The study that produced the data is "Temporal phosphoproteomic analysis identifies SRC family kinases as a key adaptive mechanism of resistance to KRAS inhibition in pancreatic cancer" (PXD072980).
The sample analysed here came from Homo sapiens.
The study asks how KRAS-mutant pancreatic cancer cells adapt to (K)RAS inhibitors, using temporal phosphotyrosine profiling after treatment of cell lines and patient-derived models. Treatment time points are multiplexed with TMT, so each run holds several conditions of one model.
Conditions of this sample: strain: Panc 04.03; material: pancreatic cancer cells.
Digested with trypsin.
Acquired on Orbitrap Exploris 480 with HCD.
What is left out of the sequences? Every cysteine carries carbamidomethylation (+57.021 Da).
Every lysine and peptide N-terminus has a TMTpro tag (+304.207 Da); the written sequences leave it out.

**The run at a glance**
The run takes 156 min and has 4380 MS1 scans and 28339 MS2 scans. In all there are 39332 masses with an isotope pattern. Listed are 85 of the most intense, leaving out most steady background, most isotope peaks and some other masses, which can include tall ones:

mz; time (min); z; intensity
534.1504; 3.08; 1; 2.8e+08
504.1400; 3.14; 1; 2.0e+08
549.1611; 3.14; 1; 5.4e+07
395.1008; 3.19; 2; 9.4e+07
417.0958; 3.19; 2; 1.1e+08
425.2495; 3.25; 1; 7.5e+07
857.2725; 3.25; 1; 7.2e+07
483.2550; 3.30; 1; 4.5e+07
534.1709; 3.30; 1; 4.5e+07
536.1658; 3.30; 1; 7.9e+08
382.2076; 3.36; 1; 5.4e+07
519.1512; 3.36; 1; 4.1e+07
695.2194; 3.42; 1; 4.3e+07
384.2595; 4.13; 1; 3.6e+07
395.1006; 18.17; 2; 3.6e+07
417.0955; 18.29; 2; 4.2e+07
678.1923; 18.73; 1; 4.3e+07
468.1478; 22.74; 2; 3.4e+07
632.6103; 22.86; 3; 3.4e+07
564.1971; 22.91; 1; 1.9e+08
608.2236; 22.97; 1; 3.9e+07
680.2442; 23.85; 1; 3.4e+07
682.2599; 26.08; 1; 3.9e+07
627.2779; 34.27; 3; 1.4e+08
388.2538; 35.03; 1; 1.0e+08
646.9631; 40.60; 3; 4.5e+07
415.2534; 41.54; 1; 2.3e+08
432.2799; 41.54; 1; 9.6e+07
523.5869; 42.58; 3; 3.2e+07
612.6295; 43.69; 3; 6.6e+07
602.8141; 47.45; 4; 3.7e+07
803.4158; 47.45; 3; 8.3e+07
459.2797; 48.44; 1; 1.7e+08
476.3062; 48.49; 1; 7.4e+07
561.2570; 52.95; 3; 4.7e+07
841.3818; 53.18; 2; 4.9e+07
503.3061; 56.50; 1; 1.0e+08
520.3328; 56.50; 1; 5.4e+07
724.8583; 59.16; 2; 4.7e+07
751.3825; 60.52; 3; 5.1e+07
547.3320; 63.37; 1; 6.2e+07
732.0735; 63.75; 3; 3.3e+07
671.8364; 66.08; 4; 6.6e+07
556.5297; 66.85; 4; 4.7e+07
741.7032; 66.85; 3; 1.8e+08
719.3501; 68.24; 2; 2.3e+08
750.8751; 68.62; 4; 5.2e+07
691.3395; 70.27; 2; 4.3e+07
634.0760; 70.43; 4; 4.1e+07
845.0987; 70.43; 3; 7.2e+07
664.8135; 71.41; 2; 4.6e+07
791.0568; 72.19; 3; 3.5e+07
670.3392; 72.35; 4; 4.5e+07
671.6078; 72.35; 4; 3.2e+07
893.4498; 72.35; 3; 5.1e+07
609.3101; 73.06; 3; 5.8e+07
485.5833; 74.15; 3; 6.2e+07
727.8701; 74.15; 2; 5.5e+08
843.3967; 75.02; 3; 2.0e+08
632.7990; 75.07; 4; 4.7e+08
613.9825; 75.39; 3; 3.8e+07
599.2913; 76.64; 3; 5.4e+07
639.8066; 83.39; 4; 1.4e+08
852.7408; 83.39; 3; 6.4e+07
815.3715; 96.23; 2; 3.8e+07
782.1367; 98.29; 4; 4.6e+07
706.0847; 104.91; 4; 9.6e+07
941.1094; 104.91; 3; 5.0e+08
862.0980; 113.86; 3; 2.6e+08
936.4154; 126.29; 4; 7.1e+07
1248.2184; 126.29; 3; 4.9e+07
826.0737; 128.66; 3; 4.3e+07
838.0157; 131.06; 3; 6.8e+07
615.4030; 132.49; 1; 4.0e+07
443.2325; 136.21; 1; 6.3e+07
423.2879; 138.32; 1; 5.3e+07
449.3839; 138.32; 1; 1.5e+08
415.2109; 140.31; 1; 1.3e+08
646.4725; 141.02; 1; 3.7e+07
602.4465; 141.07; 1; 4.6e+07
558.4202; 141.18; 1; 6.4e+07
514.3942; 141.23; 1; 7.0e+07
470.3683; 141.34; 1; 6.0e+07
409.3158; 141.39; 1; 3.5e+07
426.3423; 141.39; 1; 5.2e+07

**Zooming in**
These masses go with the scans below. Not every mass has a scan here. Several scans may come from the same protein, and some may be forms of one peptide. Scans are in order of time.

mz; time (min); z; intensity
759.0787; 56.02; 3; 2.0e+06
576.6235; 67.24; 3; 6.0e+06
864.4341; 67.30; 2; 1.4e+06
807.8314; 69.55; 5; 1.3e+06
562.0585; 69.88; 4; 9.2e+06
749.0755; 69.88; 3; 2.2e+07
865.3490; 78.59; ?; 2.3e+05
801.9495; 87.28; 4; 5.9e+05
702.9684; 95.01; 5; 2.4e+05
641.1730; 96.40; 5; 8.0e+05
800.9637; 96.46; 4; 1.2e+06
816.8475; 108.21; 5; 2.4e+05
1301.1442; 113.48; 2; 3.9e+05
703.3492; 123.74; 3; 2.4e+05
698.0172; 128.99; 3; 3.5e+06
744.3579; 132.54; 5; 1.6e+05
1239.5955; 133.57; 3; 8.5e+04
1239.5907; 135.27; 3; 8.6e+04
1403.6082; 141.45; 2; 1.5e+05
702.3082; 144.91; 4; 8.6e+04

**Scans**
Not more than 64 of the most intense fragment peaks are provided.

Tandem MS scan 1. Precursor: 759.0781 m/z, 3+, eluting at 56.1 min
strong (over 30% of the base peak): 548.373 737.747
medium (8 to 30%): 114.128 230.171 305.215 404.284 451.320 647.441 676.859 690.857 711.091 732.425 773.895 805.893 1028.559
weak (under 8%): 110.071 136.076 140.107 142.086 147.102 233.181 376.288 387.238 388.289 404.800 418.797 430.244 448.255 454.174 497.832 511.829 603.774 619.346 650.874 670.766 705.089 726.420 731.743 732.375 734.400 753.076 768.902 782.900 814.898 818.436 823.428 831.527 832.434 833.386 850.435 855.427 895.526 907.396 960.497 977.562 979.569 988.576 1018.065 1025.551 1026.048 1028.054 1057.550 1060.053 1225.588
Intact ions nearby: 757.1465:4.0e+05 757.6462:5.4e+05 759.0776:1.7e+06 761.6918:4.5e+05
Peak identities:
- y2, 548.373
- precursor-CH4SO(3+), 737.747
- b6(2+), 690.857
- b1, 404.284
- b8-H2O(2+), 805.893
- whole tag, 305.215
- y3, 647.441
- y1, 451.320
- b4(2+), 511.829
- b2(2+), 418.797
- b9-H2O(2+), 855.427
- precursor-H3PO4(3+), 726.420
- a1, 376.288
- precursor-H2O(3+), 753.076
- b8(2+), 814.898
- y5-CH4SO, 831.527
- y5, 895.526
- immonium Y, 136.076
Likeliest peptide: VKGEY[+79.9663]DM[+15.9949]TVPK [99%]

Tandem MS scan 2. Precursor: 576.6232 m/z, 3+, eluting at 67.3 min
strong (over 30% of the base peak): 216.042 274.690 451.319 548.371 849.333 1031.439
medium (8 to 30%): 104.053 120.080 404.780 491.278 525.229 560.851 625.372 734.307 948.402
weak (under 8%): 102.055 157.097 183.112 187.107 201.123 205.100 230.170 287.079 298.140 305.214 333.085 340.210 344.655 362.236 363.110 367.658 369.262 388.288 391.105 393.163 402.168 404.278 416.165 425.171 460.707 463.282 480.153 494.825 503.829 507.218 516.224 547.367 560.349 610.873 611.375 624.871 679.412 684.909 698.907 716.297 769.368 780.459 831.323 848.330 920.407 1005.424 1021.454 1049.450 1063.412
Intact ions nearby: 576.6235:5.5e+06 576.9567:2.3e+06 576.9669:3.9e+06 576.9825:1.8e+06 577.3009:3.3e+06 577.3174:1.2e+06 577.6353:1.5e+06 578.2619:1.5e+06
Peak identities:
- y2, 548.371
- b4, 849.333
- y2(2+), 274.690
- immonium Y(ph), 216.042
- y1, 451.319
- b6-H2O, 1031.439
- immonium M, 104.053
- b5, 948.402
- b2, 491.278
- b3, 734.307
- b6, 1049.450
- whole tag, 305.214
- b1, 362.236
- y3, 679.412
- a5, 920.407
- immonium E, 102.055
- b3-H2O, 716.297
- internal VT-H2O, 183.112
- b4-H2O, 831.323
- internal VT, 201.123
- y4, 780.459
- y3(2+), 340.210
- a6, 1021.454
- a2, 463.282
Likeliest peptide: GEY[+79.9663]DVTMPK [99%]

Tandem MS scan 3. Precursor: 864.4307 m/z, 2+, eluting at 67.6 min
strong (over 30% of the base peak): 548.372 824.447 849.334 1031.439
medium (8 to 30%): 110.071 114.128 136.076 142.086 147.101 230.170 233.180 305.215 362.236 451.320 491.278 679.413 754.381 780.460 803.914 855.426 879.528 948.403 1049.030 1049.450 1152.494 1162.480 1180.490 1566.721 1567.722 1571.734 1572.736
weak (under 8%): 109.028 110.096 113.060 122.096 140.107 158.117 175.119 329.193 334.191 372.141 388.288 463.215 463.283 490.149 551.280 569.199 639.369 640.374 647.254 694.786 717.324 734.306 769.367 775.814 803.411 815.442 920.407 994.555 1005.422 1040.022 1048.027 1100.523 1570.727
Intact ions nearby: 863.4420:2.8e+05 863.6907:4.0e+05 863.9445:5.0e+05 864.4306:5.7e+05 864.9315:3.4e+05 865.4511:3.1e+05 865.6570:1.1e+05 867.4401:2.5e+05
The same neutral mass as scan 2, at another charge and at about the same time. The peaks in common include scan 2's b3, b4, b5, b6, y1, y2, y3 and y4.
Peak identities:
- y2, 548.372
- b4, 849.334
- b6-H2O, 1031.439
- b5, 948.403
- b7-H2O, 1162.480
- b7, 1180.490
- whole tag, 305.215
- b6, 1049.450
- immonium Y, 136.076
- y4, 780.460
- y3, 679.413
- y5, 879.528
- precursor-H2O(2+), 855.426
- a7, 1152.494
- y1, 451.320
- b1, 362.236
- b2, 491.278
- precursor-H3PO4(2+), 815.442
- a5, 920.407
- y6, 994.555
- a2, 463.283
- b3, 734.306
Likeliest peptide: GEY[+79.9663]DVTMPK [99%]

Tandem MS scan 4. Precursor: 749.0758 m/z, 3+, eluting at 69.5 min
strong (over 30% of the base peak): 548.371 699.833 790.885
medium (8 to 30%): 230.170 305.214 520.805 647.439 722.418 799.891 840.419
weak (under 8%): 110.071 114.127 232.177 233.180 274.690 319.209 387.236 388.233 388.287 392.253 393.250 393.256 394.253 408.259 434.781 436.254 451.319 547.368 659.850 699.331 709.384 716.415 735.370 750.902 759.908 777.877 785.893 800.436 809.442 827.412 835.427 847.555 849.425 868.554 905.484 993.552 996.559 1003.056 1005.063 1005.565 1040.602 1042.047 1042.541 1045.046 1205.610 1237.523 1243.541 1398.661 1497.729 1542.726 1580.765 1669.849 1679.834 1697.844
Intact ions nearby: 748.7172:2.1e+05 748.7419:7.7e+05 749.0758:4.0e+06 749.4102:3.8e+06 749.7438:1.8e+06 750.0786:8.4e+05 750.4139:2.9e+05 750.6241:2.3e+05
Peak identities:
- y2, 548.371
- b6(2+), 699.833
- b8-H2O(2+), 790.885
- b4(2+), 520.805
- b8(2+), 799.891
- b9-H2O(2+), 840.419
- y3, 647.439
- whole tag, 305.214
- y1, 451.319
- b9(2+), 849.425
- y5, 847.555
- b1, 436.254
- y2(2+), 274.690
- b8-H2O, 1580.765
- b2(2+), 434.781
- b6, 1398.661
- precursor-H3PO4(3+), 716.415
- b9, 1697.844
- b4, 1040.602
- a1, 408.259
- b7, 1497.729
- y10(2+), 905.484
- b9-H2O, 1679.834
- a9, 1669.849
- y7, 1205.610
- b2, 868.554
Likeliest peptide: MKGDY[+79.9663]DVTVPK [99%]

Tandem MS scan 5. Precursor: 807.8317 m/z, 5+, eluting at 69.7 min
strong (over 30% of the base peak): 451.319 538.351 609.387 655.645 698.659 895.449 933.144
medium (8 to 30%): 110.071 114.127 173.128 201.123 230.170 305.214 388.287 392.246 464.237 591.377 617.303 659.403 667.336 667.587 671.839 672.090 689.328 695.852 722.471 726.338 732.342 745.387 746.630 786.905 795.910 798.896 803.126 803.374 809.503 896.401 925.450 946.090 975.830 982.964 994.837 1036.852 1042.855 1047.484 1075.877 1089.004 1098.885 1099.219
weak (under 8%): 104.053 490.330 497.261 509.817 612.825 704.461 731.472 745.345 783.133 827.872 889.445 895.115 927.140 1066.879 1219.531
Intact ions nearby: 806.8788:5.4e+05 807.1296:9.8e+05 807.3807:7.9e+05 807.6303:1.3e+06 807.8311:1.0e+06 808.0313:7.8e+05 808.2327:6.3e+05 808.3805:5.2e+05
Peak identities:
- y2, 538.351
- y3, 609.387
- b17(3+), 933.144
- b16(3+), 895.449
- y1, 451.319
- b12(3+), 655.645
- b13(3+), 698.659
- b7(2+), 745.387
- y5, 809.503
- b12(2+), 982.964
- b18(3+), 975.830
- b13(2+), 1047.484
- b6(2+), 695.852
- internal VT-CO, 173.128
- b11(2+), 925.450
- y4, 722.471
- y3-H2O, 591.377
- b14(3+), 732.342
- immonium H, 110.071
- b8(2+), 795.910
- whole tag, 305.214
- b19(3+), 994.837
- b11(3+), 617.303
- b21(3+), 1042.855
- internal VT, 201.123
- b22(3+), 1075.877
- b8-H2O(2+), 786.905
- b1, 392.246
- b6(3+), 464.237
- b14-H2O(2+), 1089.004
- internal KG, 490.330
- b4(2+), 509.817
- b7(3+), 497.261
- internal GKLQ, 731.472
- y4-H2O, 704.461
Likeliest peptide: SKGHY[+79.9663]EVTGSDDETGKLQGSGVSLASK as its M+1 isotope [99%]

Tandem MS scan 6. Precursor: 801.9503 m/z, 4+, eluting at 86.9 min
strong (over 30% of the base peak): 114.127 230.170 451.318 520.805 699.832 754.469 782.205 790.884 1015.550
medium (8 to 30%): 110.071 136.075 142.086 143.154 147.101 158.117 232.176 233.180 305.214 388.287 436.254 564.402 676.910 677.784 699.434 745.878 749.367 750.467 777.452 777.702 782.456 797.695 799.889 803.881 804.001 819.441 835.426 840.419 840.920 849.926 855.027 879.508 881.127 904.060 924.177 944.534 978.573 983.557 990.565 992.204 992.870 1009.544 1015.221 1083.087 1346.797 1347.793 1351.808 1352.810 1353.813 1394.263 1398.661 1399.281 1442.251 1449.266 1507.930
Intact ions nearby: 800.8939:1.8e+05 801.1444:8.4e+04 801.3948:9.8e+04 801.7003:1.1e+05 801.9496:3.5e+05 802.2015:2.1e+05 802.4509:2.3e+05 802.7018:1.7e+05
Compared with scan 4, the neutral mass is about 959.57 Da heavier. Shared peaks include that scan's b1, b4(2+), b6, b6(2+), b8(2+) and y1. Shifted by that mass, divided by the ion's charge: that scan's y2 to 1507.930 (y8 here), y2(2+) to 754.469 (y8(2+) here).
Peak identities:
- y8(2+), 754.469
- b6(2+), 699.832
- y1, 451.318
- b4(2+), 520.805
- b8-H2O(2+), 790.884
- whole tag, 305.214
- precursor-NH3(4+), 797.695
- y4, 750.467
- y8, 1507.930
- y5, 879.508
- precursor-H3PO4(4+) M+1, 777.702
- y11(2+), 904.060
- b7(2+), 749.367
- b6, 1398.661
- y2, 564.402
- y6, 978.573
- y9(2+), 804.001
- b1, 436.254
- precursor-H3PO4(4+), 777.452
- b15(3+), 881.127
- immonium Y, 136.075
- b9-H2O(2+), 840.419
- b8(2+), 799.889
- internal PKVEGE, 944.534
- y13(2+), 1083.087
Likeliest peptide: MKGDY[+79.9663]DVTVPKVEGEIK [99%]

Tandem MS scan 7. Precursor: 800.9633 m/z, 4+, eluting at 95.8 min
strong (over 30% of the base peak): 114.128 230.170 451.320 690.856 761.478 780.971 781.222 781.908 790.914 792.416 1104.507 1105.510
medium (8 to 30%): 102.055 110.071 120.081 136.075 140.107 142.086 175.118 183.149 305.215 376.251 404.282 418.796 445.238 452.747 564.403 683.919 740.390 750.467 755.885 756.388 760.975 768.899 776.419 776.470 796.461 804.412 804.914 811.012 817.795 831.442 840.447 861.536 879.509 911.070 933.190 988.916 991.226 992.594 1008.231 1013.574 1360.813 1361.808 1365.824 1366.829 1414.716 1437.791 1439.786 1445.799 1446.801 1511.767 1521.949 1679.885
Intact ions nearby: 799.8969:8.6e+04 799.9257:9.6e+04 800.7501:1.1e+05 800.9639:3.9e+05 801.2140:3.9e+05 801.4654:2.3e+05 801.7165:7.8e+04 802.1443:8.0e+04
Peak identities:
- y8(2+), 761.478
- b8-H2O(2+), 781.908
- b6(2+), 690.856
- y1, 451.320
- b8(2+), 790.914
- b9-H2O(2+), 831.442
- y9(2+), 811.012
- y4, 750.467
- y16(3+), 933.190
- y6, 992.594
- precursor-H2O(4+), 796.461
- y5, 879.509
- b7(2+), 740.390
- precursor-H3PO4(4+), 776.470
- y8, 1521.949
- immonium E, 102.055
- whole tag, 305.215
- b9(2+), 840.447
- b9, 1679.885
- b2(2+), 418.796
- b1, 404.282
- b13(3+), 817.795
- immonium Y, 136.075
- y11(2+), 911.070
- y2, 564.403
- y10(2+), 861.536
Likeliest peptide: VKGEY[+79.9663]DVTVPKLEGELK [99%]

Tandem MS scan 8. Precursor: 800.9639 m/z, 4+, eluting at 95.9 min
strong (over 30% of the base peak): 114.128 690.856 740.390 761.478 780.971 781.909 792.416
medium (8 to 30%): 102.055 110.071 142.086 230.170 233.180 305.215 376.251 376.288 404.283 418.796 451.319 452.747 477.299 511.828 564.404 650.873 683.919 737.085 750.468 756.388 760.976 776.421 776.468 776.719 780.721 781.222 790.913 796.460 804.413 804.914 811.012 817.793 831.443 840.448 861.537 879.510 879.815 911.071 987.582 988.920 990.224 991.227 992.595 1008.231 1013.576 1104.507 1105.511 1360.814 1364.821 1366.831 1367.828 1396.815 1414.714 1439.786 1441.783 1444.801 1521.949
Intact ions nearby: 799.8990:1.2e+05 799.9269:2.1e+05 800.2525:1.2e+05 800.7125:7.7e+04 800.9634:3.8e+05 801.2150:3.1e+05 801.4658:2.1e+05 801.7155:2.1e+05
Same precursor as scan 7 and at about the same time. Shared peaks include that scan's y4, y5, y6, y8, y8(2+), y9(2+), y10(2+) and y11(2+).
Peak identities:
- y8(2+), 761.478
- b8-H2O(2+), 781.909
- b6(2+), 690.856
- b7(2+), 740.390
- y4, 750.468
- whole tag, 305.215
- y1, 451.319
- y9(2+), 811.012
- b9-H2O(2+), 831.443
- y2, 564.404
- y8, 1521.949
- y5, 879.510
- precursor-H3PO4(4+), 776.468
- b8(2+), 790.913
- y11(2+), 911.071
- b11(3+), 737.085
- y6, 992.595
- b9(2+), 840.448
- b1, 404.283
- y10(2+), 861.537
- precursor-H2O(4+), 796.460
- b4(2+), 511.828
- b2(2+), 418.796
- b15(3+), 879.815
- immonium E, 102.055
- b13(3+), 817.793
- precursor-H3PO4(4+) M+1, 776.719
- a1, 376.288
Likeliest peptide: VKGEY[+79.9663]DVTVPKLEGELK [99%]

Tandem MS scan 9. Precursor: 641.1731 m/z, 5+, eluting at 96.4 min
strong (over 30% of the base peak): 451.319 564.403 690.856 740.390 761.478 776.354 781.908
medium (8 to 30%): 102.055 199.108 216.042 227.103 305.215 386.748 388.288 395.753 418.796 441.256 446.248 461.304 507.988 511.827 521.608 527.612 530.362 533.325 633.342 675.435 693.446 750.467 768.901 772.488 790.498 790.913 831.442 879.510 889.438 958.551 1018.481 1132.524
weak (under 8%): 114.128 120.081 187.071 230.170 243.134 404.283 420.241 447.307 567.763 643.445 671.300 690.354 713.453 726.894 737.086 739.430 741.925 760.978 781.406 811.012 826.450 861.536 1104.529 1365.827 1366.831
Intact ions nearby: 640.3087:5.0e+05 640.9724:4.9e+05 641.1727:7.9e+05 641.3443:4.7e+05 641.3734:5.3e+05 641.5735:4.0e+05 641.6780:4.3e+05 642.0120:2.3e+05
Peak identities:
- y8(2+), 761.478
- b6(2+), 690.856
- b8-H2O(2+), 781.908
- y1, 451.319
- y2, 564.403
- b7(2+), 740.390
- b8(2+), 790.913
- b2(2+), 418.796
- y4, 750.467
- b4(2+), 511.827
- y3, 693.446
- internal PK, 530.362
- immonium Y(ph), 216.042
- b5(2+), 633.342
- b9-H2O(2+), 831.442
- internal PKLE, 772.488
- y8(3+), 507.988
- immonium E, 102.055
- whole tag, 305.215
- internal PKLEGE, 958.551
- y3-H2O, 675.435
- y5, 879.510
- y9(2+), 811.012
- b1, 404.283
- internal LE, 243.134
- b3(2+), 447.307
- internal PKL, 643.445
- b11(3+), 737.086
- internal GE, 187.071
- y10(2+), 861.536
Likeliest peptide: VKGEY[+79.9663]DVTVPKLEGELK as its M+1 isotope [99%]

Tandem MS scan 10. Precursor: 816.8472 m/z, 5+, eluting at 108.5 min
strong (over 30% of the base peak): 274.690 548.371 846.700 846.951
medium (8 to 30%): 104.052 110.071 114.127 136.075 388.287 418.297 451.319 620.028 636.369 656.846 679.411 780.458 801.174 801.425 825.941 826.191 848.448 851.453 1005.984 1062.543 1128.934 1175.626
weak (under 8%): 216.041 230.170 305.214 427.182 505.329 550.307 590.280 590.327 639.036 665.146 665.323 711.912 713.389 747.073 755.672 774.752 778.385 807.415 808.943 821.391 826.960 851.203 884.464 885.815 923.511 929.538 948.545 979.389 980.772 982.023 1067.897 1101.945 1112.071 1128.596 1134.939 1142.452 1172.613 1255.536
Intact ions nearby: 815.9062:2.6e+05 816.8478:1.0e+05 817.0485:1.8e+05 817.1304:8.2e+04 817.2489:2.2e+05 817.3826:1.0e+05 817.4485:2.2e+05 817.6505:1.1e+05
Relative to scan 2, this peptide measures about 2352.35 Da heavier. The peaks in common include scan 2's y1, y2, y2(2+), y3 and y4.
Peak identities:
- y2, 548.371
- y2(2+), 274.690
- immonium H, 110.071
- b9(2+), 656.846
- b7, 1062.543
- y1, 451.319
- immonium Y, 136.075
- b3, 636.369
- b5, 848.448
- b8, 1175.626
- y3, 679.411
- y4, 780.458
- b1, 418.297
- immonium M, 104.052
- b11(3+), 620.028
- y16(3+), 923.511
- b2, 505.329
- y15(3+), 885.815
- b10(2+), 713.389
- internal PDVD, 427.182
- b11(2+), 929.538
- b20(3+), 1067.897
- y14(2+), 1112.071
- b12(3+), 639.036
- whole tag, 305.214
- b18(3+), 948.545
- immonium Y(ph), 216.041
Likeliest peptide: ISMPDVDLHLKGPNVKGEY[+79.9663]DVTMPK [99%]

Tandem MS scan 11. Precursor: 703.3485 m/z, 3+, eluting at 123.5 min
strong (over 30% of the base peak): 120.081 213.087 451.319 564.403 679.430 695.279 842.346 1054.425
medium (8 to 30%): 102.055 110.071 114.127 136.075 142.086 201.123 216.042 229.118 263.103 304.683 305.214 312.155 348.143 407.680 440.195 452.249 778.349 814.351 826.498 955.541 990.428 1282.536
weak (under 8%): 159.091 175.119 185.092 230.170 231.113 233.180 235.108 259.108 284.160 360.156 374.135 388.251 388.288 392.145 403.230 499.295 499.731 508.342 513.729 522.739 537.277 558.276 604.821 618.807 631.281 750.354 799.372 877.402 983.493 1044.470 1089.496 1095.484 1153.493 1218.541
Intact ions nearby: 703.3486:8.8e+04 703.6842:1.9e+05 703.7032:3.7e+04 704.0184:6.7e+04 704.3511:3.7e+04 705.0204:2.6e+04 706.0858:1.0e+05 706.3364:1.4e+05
Peak identities:
- immonium F, 120.081
- b3, 842.346
- y1, 451.319
- internal PD, 213.087
- b5, 1054.425
- y3, 679.430
- b2, 695.279
- y2, 564.403
- y4, 826.498
- immonium Y, 136.075
- b1, 452.249
- b3-CH4SO, 778.349
- y5, 955.541
- b5-CH4SO, 990.428
- a3, 814.351
- internal PDV, 312.155
- internal VE, 229.118
- immonium Y(ph), 216.042
- whole tag, 305.214
- internal VE-CO, 201.123
- internal FD, 263.103
- immonium E, 102.055
- b7, 1282.536
- internal EFD-H2O, 374.135
- internal PD-CO, 185.092
- b2-CH4SO, 631.281
- b6, 1153.493
- b7-CH4SO, 1218.541
- internal FD-CO, 235.108
- b6-CH4SO, 1089.496
- internal EFD, 392.145
- internal FPD, 360.156
Likeliest peptide: M[+15.9949]Y[+79.9663]FPDVEFDIK [99%]

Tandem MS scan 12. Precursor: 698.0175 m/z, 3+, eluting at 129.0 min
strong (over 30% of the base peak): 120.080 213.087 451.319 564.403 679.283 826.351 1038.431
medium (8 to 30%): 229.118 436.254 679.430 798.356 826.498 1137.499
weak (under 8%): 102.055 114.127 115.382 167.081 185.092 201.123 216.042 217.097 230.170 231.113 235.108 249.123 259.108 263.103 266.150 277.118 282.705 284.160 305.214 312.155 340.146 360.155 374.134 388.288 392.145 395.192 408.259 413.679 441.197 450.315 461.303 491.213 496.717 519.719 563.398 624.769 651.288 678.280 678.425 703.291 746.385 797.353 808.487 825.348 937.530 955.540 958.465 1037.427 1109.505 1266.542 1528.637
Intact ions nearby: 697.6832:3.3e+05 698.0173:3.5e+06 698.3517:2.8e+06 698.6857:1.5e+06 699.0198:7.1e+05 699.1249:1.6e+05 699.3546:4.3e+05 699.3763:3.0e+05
Against scan 11, this peptide measures about 15.99 Da lighter. The peaks in common include scan 11's y1, y2, y3, y4 and y5. Moved by the same mass: scan 11's b1 to 436.254, b2 to 679.283, b3 to 826.351, b5 to 1038.431, b6 to 1137.499.
Peak identities:
- b3, 826.351
- y1, 451.319
- b5, 1038.431
- immonium F, 120.080
- b2, 679.283
- internal PD, 213.087
- y2, 564.403
- y3, 679.430
- a3, 798.356
- y4, 826.498
- b1, 436.254
- b6, 1137.499
- internal VE, 229.118
- internal VE-CO, 201.123
- y5, 955.540
- b7, 1266.542
- internal PD-CO, 185.092
- internal EFD-H2O, 374.134
- whole tag, 305.214
- immonium E, 102.055
- internal PDV, 312.155
- internal PDVE, 441.197
- internal FPD, 360.155
- internal EF-H2O, 259.108
- internal FD, 263.103
- immonium Y(ph), 216.042
- internal EF-CO, 249.123
- y5-H2O, 937.530
- internal FD-CO, 235.108
- a6, 1109.505
- a1, 408.259
- y4-H2O, 808.487
- internal EFD, 392.145
- a2, 651.288
- internal DVEF, 491.213
- internal PDVEFD, 703.291
- y2(2+), 282.705
- internal EF, 277.118
- b9, 1528.637
Likeliest peptide: MY[+79.9663]FPDVEFDIK [99%]

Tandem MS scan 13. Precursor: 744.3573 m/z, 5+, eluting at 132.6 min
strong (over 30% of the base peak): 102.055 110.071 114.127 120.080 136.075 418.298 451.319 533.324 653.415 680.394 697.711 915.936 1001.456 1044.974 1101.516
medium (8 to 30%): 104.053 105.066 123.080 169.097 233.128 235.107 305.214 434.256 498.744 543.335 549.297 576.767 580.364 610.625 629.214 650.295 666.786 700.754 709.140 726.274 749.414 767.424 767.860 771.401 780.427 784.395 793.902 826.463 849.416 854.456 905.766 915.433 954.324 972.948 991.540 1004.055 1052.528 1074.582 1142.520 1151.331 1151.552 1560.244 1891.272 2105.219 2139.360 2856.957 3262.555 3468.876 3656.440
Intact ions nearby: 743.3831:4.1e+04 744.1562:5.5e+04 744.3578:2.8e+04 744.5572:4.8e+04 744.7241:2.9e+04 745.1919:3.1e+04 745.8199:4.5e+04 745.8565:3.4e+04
Peak identities:
- immonium F, 120.080
- immonium Y, 136.075
- b2, 533.324
- b3, 680.394
- y1, 451.319
- b7, 1101.516
- immonium E, 102.055
- y14(2+), 1044.974
- y11(2+) M+1, 915.936
- y3, 653.415
- y13(2+), 1001.456
- b4-H2O, 749.414
- b4, 767.424
- b5, 854.456
- y6(2+), 543.335
- b1, 434.256
- y12(2+), 972.948
- y11(2+), 915.433
- a5, 826.463
- y9-H2O(2+), 784.395
- internal FS, 235.107
- y11(3+), 610.625
- whole tag, 305.214
Likeliest peptide: EVFSSCSSEVVLSGDDEEY[+79.9663]QRIYTTK as its M+1 isotope [65%]; else EVFSSCSSEVVLSGDDEEYQRIY[+79.9663]TTK as its M+1 isotope [30%]
The fragments leave the site open.

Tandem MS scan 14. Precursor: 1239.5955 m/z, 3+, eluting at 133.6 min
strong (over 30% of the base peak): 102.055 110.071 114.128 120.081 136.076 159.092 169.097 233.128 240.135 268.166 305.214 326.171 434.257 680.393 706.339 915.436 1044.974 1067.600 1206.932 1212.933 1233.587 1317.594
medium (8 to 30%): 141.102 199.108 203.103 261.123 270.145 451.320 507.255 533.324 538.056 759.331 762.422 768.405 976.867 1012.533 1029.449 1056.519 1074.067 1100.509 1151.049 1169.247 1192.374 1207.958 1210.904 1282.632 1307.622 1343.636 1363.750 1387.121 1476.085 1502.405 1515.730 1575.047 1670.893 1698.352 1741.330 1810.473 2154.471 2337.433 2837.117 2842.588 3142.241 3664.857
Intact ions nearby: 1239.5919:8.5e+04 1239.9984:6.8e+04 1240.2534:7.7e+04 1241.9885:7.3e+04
Peak identities:
- immonium Y, 136.076
- precursor-H2O(3+), 1233.587
- immonium F, 120.081
- b9, 1317.594
- b3, 680.393
- precursor-H3PO4(3+), 1206.932
- whole tag, 305.214
- immonium E, 102.055
- y11(2+), 915.436
- y14(2+), 1044.974
- b1, 434.257
- y1, 451.320
- b2, 533.324
- y16(2+), 1151.049
- b11, 1515.730
- y20-NH3(2+), 1343.636
Likeliest peptide: EVFSSCSSEVVLSGDDEEYQRIY[+79.9663]TTK [65%]; else EVFSSCSSEVVLSGDDEEY[+79.9663]QRIYTTK [25%]
The fragments leave the site open.

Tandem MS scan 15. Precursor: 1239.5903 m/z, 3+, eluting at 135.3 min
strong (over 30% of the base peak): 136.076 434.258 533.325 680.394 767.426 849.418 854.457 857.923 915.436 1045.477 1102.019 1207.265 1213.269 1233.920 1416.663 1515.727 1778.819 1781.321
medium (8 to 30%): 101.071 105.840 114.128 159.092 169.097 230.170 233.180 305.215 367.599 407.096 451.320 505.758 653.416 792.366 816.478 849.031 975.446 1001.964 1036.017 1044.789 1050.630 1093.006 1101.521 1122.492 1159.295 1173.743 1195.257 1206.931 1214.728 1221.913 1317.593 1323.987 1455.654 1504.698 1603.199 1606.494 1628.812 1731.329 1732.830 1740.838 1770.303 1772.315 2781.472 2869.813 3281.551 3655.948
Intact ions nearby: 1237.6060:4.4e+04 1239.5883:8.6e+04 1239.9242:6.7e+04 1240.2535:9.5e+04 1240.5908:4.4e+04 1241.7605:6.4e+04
Peak identities:
- b1, 434.258
- b2, 533.325
- precursor-NH3(3+), 1233.920
- b3, 680.394
- b4, 767.426
- b10, 1416.663
- y10(2+), 857.923
- y11(2+), 915.436
- b11, 1515.727
- b5, 854.457
- immonium Y, 136.076
- whole tag, 305.215
- b9, 1317.593
- y1, 451.320
- y4, 816.478
- y3, 653.416
- b12, 1628.812
- precursor-H3PO4(3+), 1206.931
- b7, 1101.521
- y15-NH3(2+), 1093.006
- immonium Q, 101.071
Likeliest peptide: EVFSSCSSEVVLSGDDEEY[+79.9663]QRIYTTK [95%]

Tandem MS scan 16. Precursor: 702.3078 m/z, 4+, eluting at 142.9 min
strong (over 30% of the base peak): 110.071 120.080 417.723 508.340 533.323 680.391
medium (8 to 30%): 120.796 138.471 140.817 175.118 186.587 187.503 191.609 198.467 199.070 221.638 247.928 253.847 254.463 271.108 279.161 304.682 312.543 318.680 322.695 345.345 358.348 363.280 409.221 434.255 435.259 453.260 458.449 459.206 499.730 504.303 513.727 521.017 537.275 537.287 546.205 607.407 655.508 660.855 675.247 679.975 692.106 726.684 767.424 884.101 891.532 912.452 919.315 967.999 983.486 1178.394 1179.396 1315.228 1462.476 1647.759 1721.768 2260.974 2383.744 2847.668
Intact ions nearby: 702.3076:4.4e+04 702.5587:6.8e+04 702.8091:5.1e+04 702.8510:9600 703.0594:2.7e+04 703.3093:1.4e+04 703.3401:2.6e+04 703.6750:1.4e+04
Relative to scan 15, this peptide measures about 910.55 Da lighter. Recurring here: scan 15's b1, b2, b3 and b4.
Peak identities:
- immonium F, 120.080
- b2, 533.323
- b3, 680.391
- y9 M+1, 1179.396
- y9, 1178.394
- y3, 546.205
- y1, 175.118
- b1, 434.255
- y4, 675.247
- b4, 767.424
- y6, 919.315
Likeliest peptide: EVFSSCSSEVVLSGDDEEY[+79.9663]QR [90%]

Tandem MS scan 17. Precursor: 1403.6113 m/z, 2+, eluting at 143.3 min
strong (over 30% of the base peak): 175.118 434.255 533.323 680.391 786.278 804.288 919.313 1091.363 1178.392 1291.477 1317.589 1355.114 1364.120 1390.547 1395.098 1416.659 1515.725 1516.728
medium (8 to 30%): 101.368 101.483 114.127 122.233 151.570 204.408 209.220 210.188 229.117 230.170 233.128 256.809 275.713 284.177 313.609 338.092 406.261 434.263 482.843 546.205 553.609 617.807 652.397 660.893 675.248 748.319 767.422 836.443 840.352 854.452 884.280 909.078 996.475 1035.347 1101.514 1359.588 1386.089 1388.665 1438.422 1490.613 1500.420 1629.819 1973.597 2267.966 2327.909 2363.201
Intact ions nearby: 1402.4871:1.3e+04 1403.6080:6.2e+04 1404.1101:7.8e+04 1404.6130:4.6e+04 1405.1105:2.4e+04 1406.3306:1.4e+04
The same neutral mass as scan 16, at another charge and at about the same time. The peaks in common include scan 16's b2, b3, b4, y1, y3, y4, y6 and y9.
Peak identities:
- b1, 434.255
- b3, 680.391
- y10, 1291.477
- y6, 919.313
- b2, 533.323
- b10, 1416.659
- y5-H2O, 786.278
- y9, 1178.392
- precursor-NH3(2+), 1395.098
- y1, 175.118
- b11 M+1, 1516.728
- y11, 1390.547
- y8, 1091.363
- y5, 804.288
- b9, 1317.589
- b11, 1515.725
- y3, 546.205
- b4, 767.422
- a10, 1388.665
- y4, 675.248
- a1, 406.261
- b5, 854.452
- a3, 652.397
- internal EV, 229.117
- b7, 1101.514
- b6-H2O, 996.475
- b5-H2O, 836.443
Likeliest peptide: EVFSSCSSEVVLSGDDEEY[+79.9663]QR [99%]

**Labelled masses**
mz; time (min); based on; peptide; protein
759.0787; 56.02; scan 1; VKGEY[+79.9663]DM[+15.9949]TVPK; AHNAK
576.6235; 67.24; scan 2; GEY[+79.9663]DVTMPK; AHNAK
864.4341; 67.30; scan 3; GEY[+79.9663]DVTMPK; AHNAK
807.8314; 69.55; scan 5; SKGHY[+79.9663]EVTGSDDETGKLQGSGVSLASK as its M+1 isotope; AHNAK
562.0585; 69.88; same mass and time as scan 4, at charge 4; MKGDY[+79.9663]DVTVPK; AHNAK
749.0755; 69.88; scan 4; MKGDY[+79.9663]DVTVPK; AHNAK
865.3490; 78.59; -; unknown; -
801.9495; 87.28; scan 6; MKGDY[+79.9663]DVTVPKVEGEIK; AHNAK
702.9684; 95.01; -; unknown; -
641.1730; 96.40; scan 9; VKGEY[+79.9663]DVTVPKLEGELK as its M+1 isotope; AHNAK
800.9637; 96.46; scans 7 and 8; VKGEY[+79.9663]DVTVPKLEGELK; AHNAK
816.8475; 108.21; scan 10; ISMPDVDLHLKGPNVKGEY[+79.9663]DVTMPK; AHNAK
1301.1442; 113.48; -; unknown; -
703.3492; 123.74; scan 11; M[+15.9949]Y[+79.9663]FPDVEFDIK; AHNAK
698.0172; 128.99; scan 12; MY[+79.9663]FPDVEFDIK; AHNAK
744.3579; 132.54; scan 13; EVFSSCSSEVVLSGDDEEY[+79.9663]QRIYTTK as its M+1 isotope (site uncertain); AHNAK
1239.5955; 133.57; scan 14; EVFSSCSSEVVLSGDDEEYQRIY[+79.9663]TTK (site uncertain); AHNAK
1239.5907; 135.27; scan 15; EVFSSCSSEVVLSGDDEEY[+79.9663]QRIYTTK; AHNAK
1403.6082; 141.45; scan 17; EVFSSCSSEVVLSGDDEEY[+79.9663]QR; AHNAK
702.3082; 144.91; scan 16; EVFSSCSSEVVLSGDDEEY[+79.9663]QR; AHNAK

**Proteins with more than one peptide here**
- Scans 1, 2, 3, 4, 5, 6, 7, 8, 9, 10, 11, 12, 13, 14, 15, 16 and 17: 10 peptides of Neuroblast differentiation-associated protein AHNAK (AHNAK, Q09666). These scans cover residues 103-128, 711-727, 818-842, 960-970, 1465-1481, 5088-5098 and 5832-5858 of its 5890 residues.